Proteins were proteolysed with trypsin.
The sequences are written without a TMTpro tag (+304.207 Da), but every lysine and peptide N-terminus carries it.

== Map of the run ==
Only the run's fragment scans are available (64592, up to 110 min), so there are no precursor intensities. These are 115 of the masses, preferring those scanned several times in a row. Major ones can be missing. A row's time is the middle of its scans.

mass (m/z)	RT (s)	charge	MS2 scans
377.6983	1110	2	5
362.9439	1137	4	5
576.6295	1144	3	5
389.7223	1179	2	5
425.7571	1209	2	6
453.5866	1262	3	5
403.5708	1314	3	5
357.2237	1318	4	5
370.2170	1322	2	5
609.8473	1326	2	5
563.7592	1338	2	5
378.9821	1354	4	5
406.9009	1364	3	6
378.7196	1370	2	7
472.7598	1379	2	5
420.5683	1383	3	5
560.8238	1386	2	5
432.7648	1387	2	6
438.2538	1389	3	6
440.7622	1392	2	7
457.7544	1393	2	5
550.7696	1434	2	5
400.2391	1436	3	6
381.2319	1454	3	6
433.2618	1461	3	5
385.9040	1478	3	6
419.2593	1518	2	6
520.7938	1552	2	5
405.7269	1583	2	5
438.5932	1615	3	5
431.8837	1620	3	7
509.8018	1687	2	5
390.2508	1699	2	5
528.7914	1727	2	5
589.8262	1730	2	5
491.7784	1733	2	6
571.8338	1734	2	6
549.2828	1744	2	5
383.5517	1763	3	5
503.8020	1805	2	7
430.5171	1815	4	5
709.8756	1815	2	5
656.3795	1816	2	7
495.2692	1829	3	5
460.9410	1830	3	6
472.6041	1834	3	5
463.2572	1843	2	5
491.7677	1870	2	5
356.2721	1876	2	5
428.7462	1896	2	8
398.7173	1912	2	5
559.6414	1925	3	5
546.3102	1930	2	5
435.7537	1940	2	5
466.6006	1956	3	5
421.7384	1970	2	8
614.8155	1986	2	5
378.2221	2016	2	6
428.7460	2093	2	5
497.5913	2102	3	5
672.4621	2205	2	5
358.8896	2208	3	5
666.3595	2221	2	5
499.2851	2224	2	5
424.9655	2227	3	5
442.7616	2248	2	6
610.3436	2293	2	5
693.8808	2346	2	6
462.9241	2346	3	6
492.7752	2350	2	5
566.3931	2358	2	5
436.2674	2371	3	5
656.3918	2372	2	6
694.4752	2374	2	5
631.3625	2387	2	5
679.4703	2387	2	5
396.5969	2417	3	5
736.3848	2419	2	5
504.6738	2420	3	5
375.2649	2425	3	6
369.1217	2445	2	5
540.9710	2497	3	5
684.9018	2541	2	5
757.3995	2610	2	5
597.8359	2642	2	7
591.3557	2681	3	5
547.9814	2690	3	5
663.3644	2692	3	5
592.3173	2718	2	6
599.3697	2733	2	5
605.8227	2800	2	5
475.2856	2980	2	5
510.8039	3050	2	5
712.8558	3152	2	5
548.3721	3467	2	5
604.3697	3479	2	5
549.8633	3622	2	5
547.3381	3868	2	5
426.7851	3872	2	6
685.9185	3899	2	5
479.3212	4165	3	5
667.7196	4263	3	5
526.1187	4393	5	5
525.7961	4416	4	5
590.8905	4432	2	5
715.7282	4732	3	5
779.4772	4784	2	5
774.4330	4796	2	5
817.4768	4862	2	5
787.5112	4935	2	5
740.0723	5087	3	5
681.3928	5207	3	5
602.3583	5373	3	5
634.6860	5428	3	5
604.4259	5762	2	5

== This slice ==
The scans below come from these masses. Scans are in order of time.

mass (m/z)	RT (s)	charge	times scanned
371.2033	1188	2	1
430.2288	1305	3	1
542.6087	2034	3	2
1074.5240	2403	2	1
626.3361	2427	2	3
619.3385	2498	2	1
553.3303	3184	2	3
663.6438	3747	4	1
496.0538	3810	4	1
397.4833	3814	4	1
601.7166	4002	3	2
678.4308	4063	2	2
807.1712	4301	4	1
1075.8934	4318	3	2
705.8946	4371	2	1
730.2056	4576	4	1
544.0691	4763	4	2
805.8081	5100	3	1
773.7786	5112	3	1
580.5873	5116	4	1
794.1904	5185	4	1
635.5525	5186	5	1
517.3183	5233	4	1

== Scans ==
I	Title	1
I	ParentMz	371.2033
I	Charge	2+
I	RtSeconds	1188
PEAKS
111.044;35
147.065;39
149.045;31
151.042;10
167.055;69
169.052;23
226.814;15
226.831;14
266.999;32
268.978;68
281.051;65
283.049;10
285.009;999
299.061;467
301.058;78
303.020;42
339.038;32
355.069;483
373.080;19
Fragment annotation: none made
Assignment: unassigned

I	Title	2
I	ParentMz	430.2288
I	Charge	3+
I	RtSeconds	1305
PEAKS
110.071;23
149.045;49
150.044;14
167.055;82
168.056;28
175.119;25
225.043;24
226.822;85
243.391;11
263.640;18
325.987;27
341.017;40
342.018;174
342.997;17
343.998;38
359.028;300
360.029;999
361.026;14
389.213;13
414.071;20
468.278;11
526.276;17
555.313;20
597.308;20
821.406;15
Fragment annotation: 110.071 [imm(H)]; 175.119 [y1]; 263.640 [y4^2]; 389.213 [y3]; 468.278 [b1]; 526.276 [y4]; 555.313 [b2]; 597.308 [y5]; 821.406 [y7]
Assignment: YSHAHVDR
Conf.: 90%
Other candidates: none close

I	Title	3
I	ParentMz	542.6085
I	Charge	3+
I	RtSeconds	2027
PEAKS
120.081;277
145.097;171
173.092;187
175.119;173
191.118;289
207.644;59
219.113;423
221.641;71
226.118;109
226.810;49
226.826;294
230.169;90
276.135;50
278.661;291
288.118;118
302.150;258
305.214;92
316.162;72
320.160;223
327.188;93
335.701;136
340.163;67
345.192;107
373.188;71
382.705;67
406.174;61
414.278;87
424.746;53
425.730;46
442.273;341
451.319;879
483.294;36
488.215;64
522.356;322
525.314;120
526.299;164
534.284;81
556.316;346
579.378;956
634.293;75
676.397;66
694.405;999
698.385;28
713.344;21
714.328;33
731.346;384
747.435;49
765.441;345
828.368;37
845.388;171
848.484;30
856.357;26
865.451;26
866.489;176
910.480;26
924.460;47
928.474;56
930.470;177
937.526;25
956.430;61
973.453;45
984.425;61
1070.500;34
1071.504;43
Fragment annotation: 175.119 [y1]; 221.641 [b1^2]; 278.661 [b2^2]; 305.214 [intact tag]; 327.188 [b3^2]; 340.163 [NPQ internal]; 382.705 [b4-NH3^2]; 414.278 [a1]; 442.273 [b1]; 556.316 [b2]; 634.293 [y5]; 731.346 [y6]; 828.368 [y7-NH3]; 845.388 [y7]; 956.430 [y8-NH3]; 973.453 [y8]; 1070.500 [y9]; 1071.504 [y9 13C]
Assignment: HNPQNPSWADR
Conf.: 99%
Other candidates: none close

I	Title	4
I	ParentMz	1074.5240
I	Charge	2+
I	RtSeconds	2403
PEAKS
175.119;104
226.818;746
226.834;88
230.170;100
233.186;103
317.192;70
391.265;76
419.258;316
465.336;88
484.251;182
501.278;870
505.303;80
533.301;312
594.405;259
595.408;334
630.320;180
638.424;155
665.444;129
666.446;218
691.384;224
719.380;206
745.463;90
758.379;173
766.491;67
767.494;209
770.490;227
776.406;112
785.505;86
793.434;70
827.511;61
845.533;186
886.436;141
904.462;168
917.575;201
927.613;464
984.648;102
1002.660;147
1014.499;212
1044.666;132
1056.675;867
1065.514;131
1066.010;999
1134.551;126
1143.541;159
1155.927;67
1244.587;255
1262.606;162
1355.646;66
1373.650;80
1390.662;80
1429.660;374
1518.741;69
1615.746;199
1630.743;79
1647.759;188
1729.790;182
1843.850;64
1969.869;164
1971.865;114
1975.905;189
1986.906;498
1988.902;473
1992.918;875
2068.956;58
Fragment annotation: 175.119 [y1]; 317.192 [y3]; 391.265 [a1]; 419.258 [b1]; 484.251 [y5-NH3]; 501.278 [y5]; 505.303 [a2]; 533.301 [b2]; 630.320 [y6]; 691.384 [a3]; 719.380 [b3]; 758.379 [y7]; 776.406 [b4]; 886.436 [y8]; 904.462 [b5]; 1014.499 [y9]; 1065.514 [precursor-H2O^2]; 1066.010 [precursor-NH3^2]; 1134.551 [b7]; 1143.541 [y10]; 1244.587 [y11]; 1262.606 [b8]; 1373.650 [b9-NH3]; 1390.662 [b9]; 1429.660 [y13]; 1615.746 [y14]; 1630.743 [b11-NH3]; 1647.759 [b11]; 1729.790 [y15]
Assignment: NNWGQTEQQQEPSAAR
Conf.: 99%
Other candidates: none close

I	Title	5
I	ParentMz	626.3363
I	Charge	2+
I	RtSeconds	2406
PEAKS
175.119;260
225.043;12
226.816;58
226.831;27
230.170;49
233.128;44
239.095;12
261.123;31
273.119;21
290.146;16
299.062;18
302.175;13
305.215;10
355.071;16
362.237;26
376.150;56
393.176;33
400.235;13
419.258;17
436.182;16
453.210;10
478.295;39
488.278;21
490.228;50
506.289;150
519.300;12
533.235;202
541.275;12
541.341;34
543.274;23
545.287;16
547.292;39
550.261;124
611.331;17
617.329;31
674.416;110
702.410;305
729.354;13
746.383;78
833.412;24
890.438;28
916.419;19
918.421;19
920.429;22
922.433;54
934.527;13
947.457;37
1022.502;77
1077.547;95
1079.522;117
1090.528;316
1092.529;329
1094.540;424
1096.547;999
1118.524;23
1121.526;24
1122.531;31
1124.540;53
Fragment annotation: 175.119 [y1]; 273.119 [y2-NH3]; 290.146 [y2]; 305.215 [intact tag]; 362.237 [b1]; 376.150 [PYD internal]; 419.258 [b2]; 436.182 [y3-NH3]; 453.210 [y3]; 478.295 [a3]; 488.278 [b3-H2O]; 506.289 [b3]; 533.235 [y4-NH3]; 550.261 [y4]; 617.329 [precursor-H2O^2]; 674.416 [a5]; 702.410 [b5]; 729.354 [y6-NH3]; 746.383 [y6]; 833.412 [y7]; 890.438 [y8]; 1077.547 [b8]
Assignment: GGSPVPYDR
Conf.: 99%
Other candidates: none close

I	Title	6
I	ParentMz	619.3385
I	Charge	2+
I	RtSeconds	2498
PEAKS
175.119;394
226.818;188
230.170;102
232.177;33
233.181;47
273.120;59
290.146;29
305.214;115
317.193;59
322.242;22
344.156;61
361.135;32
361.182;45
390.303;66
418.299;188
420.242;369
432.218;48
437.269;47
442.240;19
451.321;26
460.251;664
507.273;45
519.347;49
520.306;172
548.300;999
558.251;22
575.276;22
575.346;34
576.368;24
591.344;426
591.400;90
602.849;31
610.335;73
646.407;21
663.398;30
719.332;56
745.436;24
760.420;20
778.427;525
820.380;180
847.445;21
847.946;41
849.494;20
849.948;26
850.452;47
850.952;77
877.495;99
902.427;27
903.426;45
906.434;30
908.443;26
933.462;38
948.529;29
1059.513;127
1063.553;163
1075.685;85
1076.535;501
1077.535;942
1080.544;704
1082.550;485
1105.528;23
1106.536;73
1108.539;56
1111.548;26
Fragment annotation: 175.119 [y1]; 273.120 [y2-NH3]; 290.146 [y2]; 305.214 [intact tag]; 344.156 [y3-NH3]; 361.135 [TGSD internal]; 361.182 [y3]; 390.303 [a1]; 418.299 [b1]; 442.240 [y4-H2O]; 460.251 [y4]; 519.347 [b2]; 558.251 [y5-NH3]; 575.276 [y5]; 576.368 [b3]; 610.335 [precursor-H2O^2]; 663.398 [b4]; 719.332 [y7]; 760.420 [b5-H2O]; 778.427 [b5]; 820.380 [y8]; 849.494 [a6]; 877.495 [b6]; 948.529 [b7]; 1063.553 [b8]
Assignment: LTGSDVADR
Conf.: 99%
Other candidates: none close

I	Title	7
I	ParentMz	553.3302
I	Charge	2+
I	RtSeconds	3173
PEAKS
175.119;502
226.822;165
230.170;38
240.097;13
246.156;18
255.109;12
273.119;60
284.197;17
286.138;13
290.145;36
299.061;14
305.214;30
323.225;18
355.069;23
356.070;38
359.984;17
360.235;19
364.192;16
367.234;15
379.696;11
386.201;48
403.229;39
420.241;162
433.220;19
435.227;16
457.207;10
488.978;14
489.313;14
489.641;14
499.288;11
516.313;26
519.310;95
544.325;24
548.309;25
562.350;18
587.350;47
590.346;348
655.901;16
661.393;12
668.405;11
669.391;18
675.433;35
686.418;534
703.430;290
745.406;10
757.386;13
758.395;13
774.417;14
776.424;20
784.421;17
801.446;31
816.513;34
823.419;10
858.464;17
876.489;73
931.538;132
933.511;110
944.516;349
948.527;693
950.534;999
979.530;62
Fragment annotation: 175.119 [y1]; 273.119 [y2-NH3]; 284.197 [VAI internal]; 290.145 [y2]; 305.214 [intact tag]; 386.201 [y3-NH3]; 403.229 [y3]; 420.241 [b1]; 499.288 [y4-NH3]; 516.313 [y4]; 519.310 [b2]; 544.325 [precursor-H2O^2]; 562.350 [a3]; 587.350 [y5]; 590.346 [b3]; 668.405 [y6-H2O]; 669.391 [y6-NH3]; 675.433 [a4]; 686.418 [y6]; 703.430 [b4]; 816.513 [b5]; 931.538 [b6]
Assignment: DVAIIDR
Conf.: 99%
Other candidates: none close

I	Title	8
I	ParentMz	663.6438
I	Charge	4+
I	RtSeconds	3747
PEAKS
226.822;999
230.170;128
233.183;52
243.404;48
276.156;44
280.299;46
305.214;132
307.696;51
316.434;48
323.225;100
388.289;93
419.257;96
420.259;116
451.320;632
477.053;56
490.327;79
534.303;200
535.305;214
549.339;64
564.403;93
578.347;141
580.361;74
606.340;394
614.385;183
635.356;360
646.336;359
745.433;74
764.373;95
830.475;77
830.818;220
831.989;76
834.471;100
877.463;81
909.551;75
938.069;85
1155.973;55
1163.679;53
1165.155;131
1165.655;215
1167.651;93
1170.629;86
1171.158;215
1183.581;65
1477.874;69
Fragment annotation: 305.214 [intact tag]; 307.696 [y2^2]; 451.320 [y1]; 490.327 [b5^3]; 614.385 [y2]; 834.471 [y4]; 909.551 [b8^2]; 938.069 [b9^2]
Assignment: KKAIDFSDGYYK
Conf.: 80%
Other candidates: none close

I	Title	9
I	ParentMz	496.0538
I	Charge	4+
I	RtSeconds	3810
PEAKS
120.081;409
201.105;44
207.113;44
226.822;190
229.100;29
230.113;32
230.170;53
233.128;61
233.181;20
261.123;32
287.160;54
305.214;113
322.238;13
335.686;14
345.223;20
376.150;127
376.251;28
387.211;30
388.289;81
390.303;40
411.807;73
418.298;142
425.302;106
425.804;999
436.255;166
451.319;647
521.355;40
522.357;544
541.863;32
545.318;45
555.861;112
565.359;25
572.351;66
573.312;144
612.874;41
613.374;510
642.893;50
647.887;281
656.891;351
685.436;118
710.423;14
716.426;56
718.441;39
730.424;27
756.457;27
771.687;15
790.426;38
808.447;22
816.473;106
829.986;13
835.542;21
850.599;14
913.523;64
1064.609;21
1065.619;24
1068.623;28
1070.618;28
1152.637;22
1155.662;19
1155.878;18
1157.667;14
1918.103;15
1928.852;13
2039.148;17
Fragment annotation: 120.081 [imm(F)]; 233.128 [PY-CO internal]; 261.123 [PY internal]; 305.214 [intact tag]; 376.150 [PYD internal]; 390.303 [a1]; 418.298 [b1]; 425.804 [b2^2]; 451.319 [y1]; 522.357 [y2]; 555.861 [b4^2]; 613.374 [b5^2]; 647.887 [b6-H2O^2]; 656.891 [b6^2]; 730.424 [b7^2]; 756.457 [y4]; 808.447 [KPYD internal]; 850.599 [b2]
Assignment: IKPYDSFAK
Conf.: 99%
Other candidates: none close
Further peaks fit a co-eluting peptide: MHPMLNIAVR/3 at m/z 495.95, with 345.223 [y3]; 572.351 [y5]; 573.312 [b2]; 685.436 [y6]; 816.473 [y7]; 913.523 [y8]

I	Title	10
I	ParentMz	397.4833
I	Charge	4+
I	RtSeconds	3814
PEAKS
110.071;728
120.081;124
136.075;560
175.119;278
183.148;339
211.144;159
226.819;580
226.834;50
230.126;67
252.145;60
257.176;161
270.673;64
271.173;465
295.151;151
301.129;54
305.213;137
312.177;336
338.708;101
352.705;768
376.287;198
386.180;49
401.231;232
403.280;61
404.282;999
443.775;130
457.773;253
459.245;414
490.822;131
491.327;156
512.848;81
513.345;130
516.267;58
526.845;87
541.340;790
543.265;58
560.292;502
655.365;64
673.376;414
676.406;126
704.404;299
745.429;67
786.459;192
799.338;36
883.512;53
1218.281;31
Fragment annotation: 110.071 [imm(H)]; 120.081 [imm(F)]; 136.075 [imm(Y)]; 175.119 [y1]; 183.148 [PL-CO internal]; 211.144 [PL internal]; 230.126 [y3^2]; 271.173 [b2^2]; 295.151 [y2-NH3]; 301.129 [HY internal]; 305.213 [intact tag]; 312.177 [y2]; 352.705 [b3^2]; 376.287 [a1]; 386.180 [TFH internal]; 401.231 [b4^2]; 404.282 [b1]; 457.773 [b5^2]; 459.245 [y3]; 513.345 [a2]; 541.340 [b2]; 543.265 [y4-NH3]; 560.292 [y4]; 655.365 [y5-H2O]; 673.376 [y5]; 676.406 [a3]; 704.404 [b3]; 786.459 [y6]; 883.512 [y7]
Assignment: VHYPLLTFHR
Conf.: 99%
Other candidates: none close

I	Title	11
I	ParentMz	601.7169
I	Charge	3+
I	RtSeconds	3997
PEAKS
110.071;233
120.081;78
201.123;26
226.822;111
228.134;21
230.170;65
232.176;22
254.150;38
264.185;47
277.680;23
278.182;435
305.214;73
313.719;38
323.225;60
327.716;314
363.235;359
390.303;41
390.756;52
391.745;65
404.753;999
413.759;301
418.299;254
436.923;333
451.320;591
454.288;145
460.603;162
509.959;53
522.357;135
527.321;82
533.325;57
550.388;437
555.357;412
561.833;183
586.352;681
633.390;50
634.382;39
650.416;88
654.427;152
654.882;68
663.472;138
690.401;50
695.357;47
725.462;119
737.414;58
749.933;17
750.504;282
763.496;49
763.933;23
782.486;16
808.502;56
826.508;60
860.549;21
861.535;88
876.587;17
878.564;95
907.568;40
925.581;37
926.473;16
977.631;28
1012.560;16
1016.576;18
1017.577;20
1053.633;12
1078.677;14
Fragment annotation: 110.071 [imm(H)]; 201.123 [TV internal]; 228.134 [VQ internal]; 278.182 [b2^2]; 305.214 [intact tag]; 327.716 [b3^2]; 363.235 [b4^2]; 390.303 [a1]; 404.753 [b5-H2O^2]; 413.759 [b5^2]; 418.299 [b1]; 451.320 [y1]; 454.288 [b6-H2O^2]; 527.321 [b7^2]; 550.388 [y2]; 555.357 [b2]; 561.833 [b8-H2O^2]; 654.427 [b3]; 663.472 [y3]; 725.462 [b4]; 750.504 [y4]; 808.502 [b5-H2O]; 826.508 [b5]; 860.549 [y5-H2O]; 861.535 [y5-NH3]; 878.564 [y5]; 907.568 [b6-H2O]; 925.581 [b6]; 977.631 [y6]; 1053.633 [b7]; 1078.677 [y7]
Assignment: IHVATVQSLVK
Conf.: 99%
Other candidates: none close

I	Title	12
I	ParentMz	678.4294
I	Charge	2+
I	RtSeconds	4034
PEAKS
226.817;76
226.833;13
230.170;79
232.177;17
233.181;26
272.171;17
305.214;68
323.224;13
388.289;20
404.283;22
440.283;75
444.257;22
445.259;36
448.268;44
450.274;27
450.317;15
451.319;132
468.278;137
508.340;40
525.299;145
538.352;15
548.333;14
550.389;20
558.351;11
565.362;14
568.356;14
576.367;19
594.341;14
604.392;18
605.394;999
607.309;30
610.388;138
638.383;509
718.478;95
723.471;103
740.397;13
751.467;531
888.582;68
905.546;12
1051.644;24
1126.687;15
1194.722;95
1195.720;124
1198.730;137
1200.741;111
Fragment annotation: 305.214 [intact tag]; 440.283 [a1]; 451.319 [y1]; 468.278 [b1]; 508.340 [y2]; 525.299 [b2]; 605.394 [y3]; 610.388 [a3]; 638.383 [b3]; 718.478 [y4]; 723.471 [a4]; 751.467 [b4]; 888.582 [y6]; 905.546 [b6]
Assignment: YGLIPGK
Conf.: 99%
Other candidates: none close

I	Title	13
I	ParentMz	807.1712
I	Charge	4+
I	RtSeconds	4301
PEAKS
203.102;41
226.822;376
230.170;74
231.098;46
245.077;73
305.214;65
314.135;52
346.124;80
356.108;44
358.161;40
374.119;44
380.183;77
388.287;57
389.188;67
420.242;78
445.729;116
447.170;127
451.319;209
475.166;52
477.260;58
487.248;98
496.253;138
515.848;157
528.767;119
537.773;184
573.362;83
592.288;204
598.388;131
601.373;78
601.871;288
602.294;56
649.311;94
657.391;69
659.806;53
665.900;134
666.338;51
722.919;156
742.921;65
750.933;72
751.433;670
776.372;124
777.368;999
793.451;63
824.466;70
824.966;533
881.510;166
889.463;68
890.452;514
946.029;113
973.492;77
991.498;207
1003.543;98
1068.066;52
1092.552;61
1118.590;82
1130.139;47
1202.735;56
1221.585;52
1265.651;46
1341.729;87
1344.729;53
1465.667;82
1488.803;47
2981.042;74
Fragment annotation: 305.214 [intact tag]; 346.124 [TED internal]; 356.108 [EDE-H2O internal]; 358.161 [DEL internal]; 374.119 [EDE internal]; 447.170 [TTED internal]; 451.319 [y1]; 475.166 [TEDE internal]; 515.848 [y3^2]; 573.362 [y4^2]; 598.388 [y2]; 601.871 [y5^2]; 657.391 [y6-NH3^2]; 665.900 [y6^2]; 722.919 [y7^2]; 742.921 [y8-NH3^2]; 751.433 [y8^2]; 824.966 [y9^2]; 881.510 [y10^2]; 889.463 [b6]; 946.029 [y11^2]; 973.492 [b7-NH3]; 1003.543 [y12^2]; 1068.066 [y13^2]; 1118.590 [y14^2]; 1202.735 [y5]
Assignment: NGDGQITTEDELFGNQGDKFK
Conf.: 90%
Other candidates: none close

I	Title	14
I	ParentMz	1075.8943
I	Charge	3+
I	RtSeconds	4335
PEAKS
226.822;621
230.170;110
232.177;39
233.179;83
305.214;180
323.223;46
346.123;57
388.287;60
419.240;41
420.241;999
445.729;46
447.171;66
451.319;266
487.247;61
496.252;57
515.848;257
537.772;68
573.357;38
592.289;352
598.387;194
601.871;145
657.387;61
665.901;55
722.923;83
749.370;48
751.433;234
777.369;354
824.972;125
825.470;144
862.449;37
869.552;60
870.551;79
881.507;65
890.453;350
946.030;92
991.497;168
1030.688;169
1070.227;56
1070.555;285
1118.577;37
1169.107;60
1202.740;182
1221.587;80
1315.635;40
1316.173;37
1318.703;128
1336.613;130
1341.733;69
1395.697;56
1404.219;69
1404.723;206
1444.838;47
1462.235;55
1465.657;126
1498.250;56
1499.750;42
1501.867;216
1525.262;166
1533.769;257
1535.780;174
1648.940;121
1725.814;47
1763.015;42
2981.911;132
Same neutral mass as scan 13, at another charge. Shared peaks include scan 13's y5, y5^2, y6^2, y7^2, y8^2, y9^2, y10^2 and y11^2.
Fragment annotation: 305.214 [intact tag]; 346.123 [TED internal]; 447.171 [TTED internal]; 451.319 [y1]; 515.848 [y3^2]; 573.357 [y4^2]; 598.387 [y2]; 601.871 [y5^2]; 657.387 [y6-NH3^2]; 665.901 [y6^2]; 722.923 [y7^2]; 751.433 [y8^2]; 824.972 [y9^2]; 825.470 [y9^2 13C]; 881.507 [y10^2]; 946.030 [y11^2]; 1030.688 [y3]; 1070.227 [precursor-NH3^3]; 1169.107 [y15^2]; 1202.740 [y5]; 1395.697 [y20-NH3^2]; 1404.219 [y20^2]; 1404.723 [y20^2 13C]; 1444.838 [y7]; 1501.867 [y8]; 1648.940 [y9]
Assignment: NGDGQITTEDELFGNQGDKFK
Conf.: 99%
Other candidates: none close

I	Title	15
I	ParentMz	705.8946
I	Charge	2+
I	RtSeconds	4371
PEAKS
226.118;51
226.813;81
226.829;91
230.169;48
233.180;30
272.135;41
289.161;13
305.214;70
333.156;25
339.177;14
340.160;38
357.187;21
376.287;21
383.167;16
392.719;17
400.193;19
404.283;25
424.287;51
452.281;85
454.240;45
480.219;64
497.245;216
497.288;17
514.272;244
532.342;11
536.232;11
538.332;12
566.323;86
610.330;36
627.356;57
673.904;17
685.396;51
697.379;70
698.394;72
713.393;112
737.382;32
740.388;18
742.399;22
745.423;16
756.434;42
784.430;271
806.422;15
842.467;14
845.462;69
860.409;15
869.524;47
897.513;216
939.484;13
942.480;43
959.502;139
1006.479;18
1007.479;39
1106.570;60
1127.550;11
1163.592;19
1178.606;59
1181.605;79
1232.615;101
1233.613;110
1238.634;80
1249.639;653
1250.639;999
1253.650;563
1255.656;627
Fragment annotation: 272.135 [y2-NH3]; 289.161 [y2]; 305.214 [intact tag]; 333.156 [NFA internal]; 340.160 [PQN internal]; 400.193 [y3-NH3]; 424.287 [a1]; 452.281 [b1]; 497.245 [y4-NH3]; 514.272 [y4]; 538.332 [a2]; 566.323 [b2]; 610.330 [y5-NH3]; 627.356 [y5]; 685.396 [a3]; 697.379 [precursor-NH3^2]; 698.394 [y6]; 713.393 [b3]; 756.434 [a4]; 784.430 [b4]; 845.462 [y7]; 897.513 [b5]; 942.480 [y8-NH3]; 959.502 [y8]
Assignment: FNFALPQNR
Conf.: 99%
Other candidates: none close

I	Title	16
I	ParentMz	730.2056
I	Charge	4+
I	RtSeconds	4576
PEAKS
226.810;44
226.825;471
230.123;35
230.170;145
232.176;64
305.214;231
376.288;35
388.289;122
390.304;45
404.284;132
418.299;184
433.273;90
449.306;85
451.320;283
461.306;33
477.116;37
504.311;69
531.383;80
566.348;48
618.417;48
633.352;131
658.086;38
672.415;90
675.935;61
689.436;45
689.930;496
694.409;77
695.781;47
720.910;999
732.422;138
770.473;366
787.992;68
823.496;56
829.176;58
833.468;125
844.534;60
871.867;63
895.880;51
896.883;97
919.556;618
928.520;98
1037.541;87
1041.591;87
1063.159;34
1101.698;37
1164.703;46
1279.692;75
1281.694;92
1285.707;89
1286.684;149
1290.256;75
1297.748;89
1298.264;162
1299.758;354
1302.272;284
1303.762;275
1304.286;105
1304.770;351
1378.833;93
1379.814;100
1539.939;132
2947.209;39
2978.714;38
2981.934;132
Fragment annotation: 305.214 [intact tag]; 433.273 [b1]; 451.320 [y1]; 504.311 [b2]; 633.352 [b3]; 658.086 [y9^3]; 672.415 [y6^2]; 689.930 [b7^2]; 695.781 [y10^3]; 732.422 [b4]; 770.473 [y8^2]; 787.992 [b9^2]; 829.176 [y14^3]; 833.468 [b5]; 844.534 [b10^2]; 1101.698 [y4]; 1539.939 [y8]
Assignment: QAEVTLKPVLESMKK
Conf.: 99%
Other candidates: none close

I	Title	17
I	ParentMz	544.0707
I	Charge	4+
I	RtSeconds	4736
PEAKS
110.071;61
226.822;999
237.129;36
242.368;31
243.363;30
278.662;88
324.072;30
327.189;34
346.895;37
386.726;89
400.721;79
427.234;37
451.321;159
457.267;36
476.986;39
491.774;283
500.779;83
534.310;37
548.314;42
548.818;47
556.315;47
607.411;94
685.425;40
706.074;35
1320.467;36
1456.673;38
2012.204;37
Fragment annotation: 110.071 [imm(H)]; 278.662 [b2^2]; 327.189 [b3^2]; 400.721 [b4^2]; 451.321 [y1]; 457.267 [b5^2]; 491.774 [b6-H2O^2]; 500.779 [b6^2]; 548.314 [b7-H2O^2]; 548.818 [b7-NH3^2]; 556.315 [b2]; 607.411 [y3]
Assignment: HNPFLSLVPEQGVK
Conf.: 99%
Other candidates: none close

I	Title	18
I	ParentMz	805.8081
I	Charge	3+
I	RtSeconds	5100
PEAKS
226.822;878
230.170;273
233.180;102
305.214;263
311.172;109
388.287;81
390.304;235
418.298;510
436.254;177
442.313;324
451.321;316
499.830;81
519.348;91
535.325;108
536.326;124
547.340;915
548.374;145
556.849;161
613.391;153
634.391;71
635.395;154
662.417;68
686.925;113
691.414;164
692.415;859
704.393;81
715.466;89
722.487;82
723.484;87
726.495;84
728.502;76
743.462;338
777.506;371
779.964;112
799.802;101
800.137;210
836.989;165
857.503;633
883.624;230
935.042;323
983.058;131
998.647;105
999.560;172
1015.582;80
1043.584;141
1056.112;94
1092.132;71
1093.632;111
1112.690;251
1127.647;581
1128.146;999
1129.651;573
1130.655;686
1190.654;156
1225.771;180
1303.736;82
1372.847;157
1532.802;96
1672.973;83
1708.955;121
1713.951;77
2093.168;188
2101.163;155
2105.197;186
Fragment annotation: 305.214 [intact tag]; 311.172 [PVN internal]; 390.304 [a1]; 418.298 [b1]; 442.313 [y2^2]; 451.321 [y1]; 499.830 [y3^2]; 519.348 [a2]; 547.340 [b2]; 556.849 [y4^2]; 613.391 [y5^2]; 686.925 [y6^2]; 715.466 [a4]; 743.462 [b4]; 779.964 [y7^2]; 799.802 [precursor-H2O^3]; 800.137 [precursor-NH3^3]; 836.989 [y8^2]; 857.503 [b5]; 883.624 [y2]; 935.042 [y10^2]; 983.058 [b11^2]; 998.647 [y3]; 999.560 [y11^2]; 1043.584 [b6]; 1112.690 [y4]; 1190.654 [b7]; 1225.771 [y5]; 1303.736 [b8]; 1372.847 [y6]; 1532.802 [b10]; 1672.973 [y8]
Assignment: IEPVNWFLNDKK
Conf.: 99%
Other candidates: none close

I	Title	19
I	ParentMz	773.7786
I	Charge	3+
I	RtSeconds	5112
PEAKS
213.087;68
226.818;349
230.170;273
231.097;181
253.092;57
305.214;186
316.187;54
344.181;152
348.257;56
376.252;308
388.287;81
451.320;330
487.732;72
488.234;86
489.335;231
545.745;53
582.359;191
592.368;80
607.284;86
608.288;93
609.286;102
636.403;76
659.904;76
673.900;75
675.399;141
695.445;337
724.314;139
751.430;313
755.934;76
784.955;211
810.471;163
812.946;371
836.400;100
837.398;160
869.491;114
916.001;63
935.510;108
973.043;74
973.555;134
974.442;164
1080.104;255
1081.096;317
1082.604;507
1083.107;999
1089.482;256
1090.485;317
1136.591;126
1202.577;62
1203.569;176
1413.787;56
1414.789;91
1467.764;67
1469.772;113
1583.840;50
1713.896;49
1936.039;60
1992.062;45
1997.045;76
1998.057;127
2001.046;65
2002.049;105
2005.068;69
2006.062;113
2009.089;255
Fragment annotation: 305.214 [intact tag]; 348.257 [a1]; 376.252 [b1]; 451.320 [y1]; 489.335 [b2]; 582.359 [y2]; 592.368 [b5^2]; 636.403 [b3]; 673.900 [b6^2]; 695.445 [y3]; 751.430 [b4]; 784.955 [y7^2]; 810.471 [y4]; 812.946 [b8^2]; 869.491 [b9^2]; 916.001 [y9^2]; 1136.591 [y6]
Assignment: AIFDKYYDLMK
Conf.: 99%
Other candidates: none close

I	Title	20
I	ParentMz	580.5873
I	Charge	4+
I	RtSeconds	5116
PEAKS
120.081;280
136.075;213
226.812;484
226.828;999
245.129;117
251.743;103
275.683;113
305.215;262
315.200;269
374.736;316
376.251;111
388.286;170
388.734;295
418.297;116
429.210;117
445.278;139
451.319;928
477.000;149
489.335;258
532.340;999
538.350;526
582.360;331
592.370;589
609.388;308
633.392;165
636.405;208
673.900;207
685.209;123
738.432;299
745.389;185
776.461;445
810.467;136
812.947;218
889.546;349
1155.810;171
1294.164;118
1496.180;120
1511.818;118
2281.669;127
Same neutral mass as scan 19, in a different charge state and at about the same time. The peaks in common include that scan's b2, b3, b5^2, b6^2, b8^2, y1, y2 and y4.
Fragment annotation: 120.081 [imm(F)]; 136.075 [imm(Y)]; 305.215 [intact tag]; 376.251 [b1]; 451.319 [y1]; 489.335 [b2]; 582.360 [y2]; 592.370 [b5^2]; 636.405 [b3]; 673.900 [b6^2]; 810.467 [y4]; 812.947 [b8^2]
Assignment: AIFDKYYDLMK
Conf.: 99%
Other candidates: none close

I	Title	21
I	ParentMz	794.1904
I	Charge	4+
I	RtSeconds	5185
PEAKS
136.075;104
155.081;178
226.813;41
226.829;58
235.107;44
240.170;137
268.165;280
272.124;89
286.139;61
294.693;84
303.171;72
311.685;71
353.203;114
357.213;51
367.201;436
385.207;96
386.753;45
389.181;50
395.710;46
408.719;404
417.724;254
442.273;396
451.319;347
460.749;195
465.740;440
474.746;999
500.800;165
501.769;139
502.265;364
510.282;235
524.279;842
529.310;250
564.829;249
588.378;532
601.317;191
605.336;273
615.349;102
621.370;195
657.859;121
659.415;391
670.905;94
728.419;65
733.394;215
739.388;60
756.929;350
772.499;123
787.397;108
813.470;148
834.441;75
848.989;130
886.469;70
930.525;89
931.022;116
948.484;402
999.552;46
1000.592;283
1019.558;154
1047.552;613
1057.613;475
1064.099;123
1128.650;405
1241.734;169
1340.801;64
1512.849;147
Fragment annotation: 136.075 [imm(Y)]; 155.081 [PG internal]; 235.107 [YA internal]; 268.165 [PGI internal]; 272.124 [GDV internal]; 286.139 [IGD internal]; 294.693 [y2^2]; 303.171 [b2^2]; 367.201 [b3^2]; 385.207 [IGDV internal]; 386.753 [y4^2]; 408.719 [b4-H2O^2]; 417.724 [b4^2]; 442.273 [b1]; 451.319 [y1]; 465.740 [b5-H2O^2]; 474.746 [b5^2]; 500.800 [y6^2]; 502.265 [PGIYA internal]; 524.279 [b6^2]; 529.310 [y7^2]; 564.829 [y8^2]; 588.378 [y2]; 601.317 [b8^2]; 605.336 [b2]; 615.349 [PGIYAI internal]; 621.370 [y9^2]; 657.859 [b9^2]; 659.415 [y3]; 670.905 [y10^2]; 728.419 [y11^2]; 733.394 [b3]; 739.388 [b10^2]; 756.929 [y12^2]; 772.499 [y4]; 813.470 [y13^2]; 834.441 [b4]; 848.989 [y14^2]; 930.525 [y15^2]; 931.022 [y15^2 13C]; 948.484 [b5]; 1000.592 [y6]; 1019.558 [a6]; 1047.552 [b6]; 1057.613 [y7]; 1064.099 [y18^2]; 1128.650 [y8]; 1241.734 [y9]; 1340.801 [y10]; 1512.849 [y12]
Assignment: HYQTNVPGIYAIGDVIAGPMLAHK
Conf.: 99%
Other candidates: none close

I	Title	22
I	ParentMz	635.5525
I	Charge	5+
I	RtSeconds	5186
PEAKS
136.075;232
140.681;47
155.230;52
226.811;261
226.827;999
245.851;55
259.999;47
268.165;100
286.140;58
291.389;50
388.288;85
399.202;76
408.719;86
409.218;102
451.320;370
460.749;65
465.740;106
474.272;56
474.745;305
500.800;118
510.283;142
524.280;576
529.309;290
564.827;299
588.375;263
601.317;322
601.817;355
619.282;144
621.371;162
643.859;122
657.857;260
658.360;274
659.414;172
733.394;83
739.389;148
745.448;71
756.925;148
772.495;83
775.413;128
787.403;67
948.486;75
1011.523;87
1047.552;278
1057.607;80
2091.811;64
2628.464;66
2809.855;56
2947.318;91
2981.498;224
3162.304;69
Same neutral mass as scan 21, in a different charge state and at about the same time. Recurring here: that scan's y3, y4, y6^2, y7, y7^2, y8^2, y9^2 and y12^2.
Fragment annotation: 136.075 [imm(Y)]; 268.165 [PGI internal]; 286.140 [IGD internal]; 399.202 [GPML internal]; 408.719 [b4-H2O^2]; 451.320 [y1]; 465.740 [b5-H2O^2]; 474.745 [b5^2]; 500.800 [y6^2]; 524.280 [b6^2]; 529.309 [y7^2]; 564.827 [y8^2]; 588.375 [y2]; 601.317 [b8^2]; 601.817 [b8^2 13C]; 621.371 [y9^2]; 657.857 [b9^2]; 658.360 [b9^2 13C]; 659.414 [y3]; 733.394 [b3]; 739.389 [b10^2]; 756.925 [y12^2]; 772.495 [y4]; 948.486 [b5]; 1047.552 [b6]; 1057.607 [y7]
Assignment: HYQTNVPGIYAIGDVIAGPMLAHK
Conf.: 99%
Other candidates: none close

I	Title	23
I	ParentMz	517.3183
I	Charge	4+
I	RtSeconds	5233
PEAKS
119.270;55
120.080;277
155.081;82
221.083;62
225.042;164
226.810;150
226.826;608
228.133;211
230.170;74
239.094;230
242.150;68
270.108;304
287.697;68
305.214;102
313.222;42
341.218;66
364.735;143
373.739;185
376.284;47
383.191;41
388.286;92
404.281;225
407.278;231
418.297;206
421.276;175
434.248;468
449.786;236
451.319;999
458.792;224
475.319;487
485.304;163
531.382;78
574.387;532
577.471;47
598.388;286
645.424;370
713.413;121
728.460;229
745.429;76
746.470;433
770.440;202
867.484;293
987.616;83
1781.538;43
Fragment annotation: 120.080 [imm(F)]; 155.081 [PG internal]; 228.133 [GAV internal]; 242.150 [AVA internal]; 270.108 [PGD internal]; 305.214 [intact tag]; 341.218 [IGAV internal]; 376.284 [a1]; 383.191 [LPGD internal]; 404.281 [b1]; 434.248 [y5^2]; 451.319 [y1]; 475.319 [b2]; 574.387 [b3]; 598.388 [y2]; 645.424 [b4]; 713.413 [y3]; 728.460 [b5-H2O]; 746.470 [b5]; 770.440 [y4]; 867.484 [y5]; 987.616 [b8]
Assignment: VAVATIGAVLPGDFK
Conf.: 99%
Other candidates: none close

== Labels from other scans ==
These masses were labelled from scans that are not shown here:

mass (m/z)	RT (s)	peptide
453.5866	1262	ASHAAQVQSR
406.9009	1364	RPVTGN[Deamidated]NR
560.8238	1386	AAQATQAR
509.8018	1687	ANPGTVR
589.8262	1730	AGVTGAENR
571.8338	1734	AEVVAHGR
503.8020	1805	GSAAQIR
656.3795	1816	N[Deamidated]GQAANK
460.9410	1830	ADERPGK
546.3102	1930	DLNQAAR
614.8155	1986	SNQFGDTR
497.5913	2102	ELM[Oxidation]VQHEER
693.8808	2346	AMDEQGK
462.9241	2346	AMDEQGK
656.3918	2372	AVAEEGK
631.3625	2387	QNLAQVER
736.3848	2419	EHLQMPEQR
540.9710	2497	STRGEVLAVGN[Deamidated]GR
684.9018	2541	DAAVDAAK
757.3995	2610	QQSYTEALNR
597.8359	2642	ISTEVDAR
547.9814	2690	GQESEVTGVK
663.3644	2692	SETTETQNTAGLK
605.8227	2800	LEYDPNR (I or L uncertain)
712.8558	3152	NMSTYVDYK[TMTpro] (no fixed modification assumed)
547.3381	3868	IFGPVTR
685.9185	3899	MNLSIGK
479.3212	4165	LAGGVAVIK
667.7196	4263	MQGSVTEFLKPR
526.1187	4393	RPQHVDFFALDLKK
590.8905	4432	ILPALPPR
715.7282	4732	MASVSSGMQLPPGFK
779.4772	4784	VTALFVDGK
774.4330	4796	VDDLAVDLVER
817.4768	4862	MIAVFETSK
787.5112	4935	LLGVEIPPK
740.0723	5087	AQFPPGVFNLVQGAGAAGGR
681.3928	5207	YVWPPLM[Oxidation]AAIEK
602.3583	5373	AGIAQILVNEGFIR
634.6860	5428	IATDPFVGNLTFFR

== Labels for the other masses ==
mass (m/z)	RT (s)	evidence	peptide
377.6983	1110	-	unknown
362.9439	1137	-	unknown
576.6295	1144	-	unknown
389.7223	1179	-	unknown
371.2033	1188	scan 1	unknown
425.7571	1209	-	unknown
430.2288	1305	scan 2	YSHAHVDR
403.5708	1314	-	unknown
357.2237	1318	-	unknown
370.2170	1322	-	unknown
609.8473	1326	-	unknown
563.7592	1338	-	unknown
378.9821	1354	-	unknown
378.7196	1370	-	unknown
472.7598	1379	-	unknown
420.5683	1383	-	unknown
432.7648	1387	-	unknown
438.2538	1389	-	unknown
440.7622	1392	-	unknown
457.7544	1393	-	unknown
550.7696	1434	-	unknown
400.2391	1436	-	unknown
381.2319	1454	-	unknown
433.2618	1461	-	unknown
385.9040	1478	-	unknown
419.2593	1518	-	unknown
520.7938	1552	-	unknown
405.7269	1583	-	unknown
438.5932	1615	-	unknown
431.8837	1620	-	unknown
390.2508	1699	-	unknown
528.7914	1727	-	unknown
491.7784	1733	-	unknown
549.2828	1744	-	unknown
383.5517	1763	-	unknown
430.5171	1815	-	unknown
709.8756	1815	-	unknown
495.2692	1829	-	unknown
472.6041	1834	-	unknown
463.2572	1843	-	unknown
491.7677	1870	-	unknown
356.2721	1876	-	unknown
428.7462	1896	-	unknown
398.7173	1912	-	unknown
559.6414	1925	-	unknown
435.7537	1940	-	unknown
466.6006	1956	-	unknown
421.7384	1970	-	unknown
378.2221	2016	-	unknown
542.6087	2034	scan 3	HNPQNPSWADR
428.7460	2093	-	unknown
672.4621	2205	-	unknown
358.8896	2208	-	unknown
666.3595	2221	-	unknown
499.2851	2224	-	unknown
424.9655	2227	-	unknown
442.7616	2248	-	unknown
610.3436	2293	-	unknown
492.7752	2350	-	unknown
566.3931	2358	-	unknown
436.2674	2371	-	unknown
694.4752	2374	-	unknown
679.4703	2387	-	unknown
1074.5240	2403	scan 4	NNWGQTEQQQEPSAAR
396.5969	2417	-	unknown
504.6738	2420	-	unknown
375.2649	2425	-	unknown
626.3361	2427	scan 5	GGSPVPYDR
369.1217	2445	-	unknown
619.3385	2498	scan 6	LTGSDVADR
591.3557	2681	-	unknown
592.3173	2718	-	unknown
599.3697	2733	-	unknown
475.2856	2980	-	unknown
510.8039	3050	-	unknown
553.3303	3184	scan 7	DVAIIDR
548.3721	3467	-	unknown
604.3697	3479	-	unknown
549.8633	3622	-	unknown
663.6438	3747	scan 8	KKAIDFSDGYYK (uncertain)
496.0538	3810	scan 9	IKPYDSFAK
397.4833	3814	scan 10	VHYPLLTFHR
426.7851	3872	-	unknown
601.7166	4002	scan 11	IHVATVQSLVK
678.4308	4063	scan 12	YGLIPGK
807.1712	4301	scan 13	NGDGQITTEDELFGNQGDKFK
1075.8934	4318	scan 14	NGDGQITTEDELFGNQGDKFK
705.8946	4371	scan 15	FNFALPQNR
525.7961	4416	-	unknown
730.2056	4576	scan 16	QAEVTLKPVLESMKK
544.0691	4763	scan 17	HNPFLSLVPEQGVK
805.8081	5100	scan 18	IEPVNWFLNDKK
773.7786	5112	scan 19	AIFDKYYDLMK
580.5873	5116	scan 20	AIFDKYYDLMK
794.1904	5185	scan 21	HYQTNVPGIYAIGDVIAGPMLAHK
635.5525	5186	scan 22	HYQTNVPGIYAIGDVIAGPMLAHK
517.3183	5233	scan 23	VAVATIGAVLPGDFK
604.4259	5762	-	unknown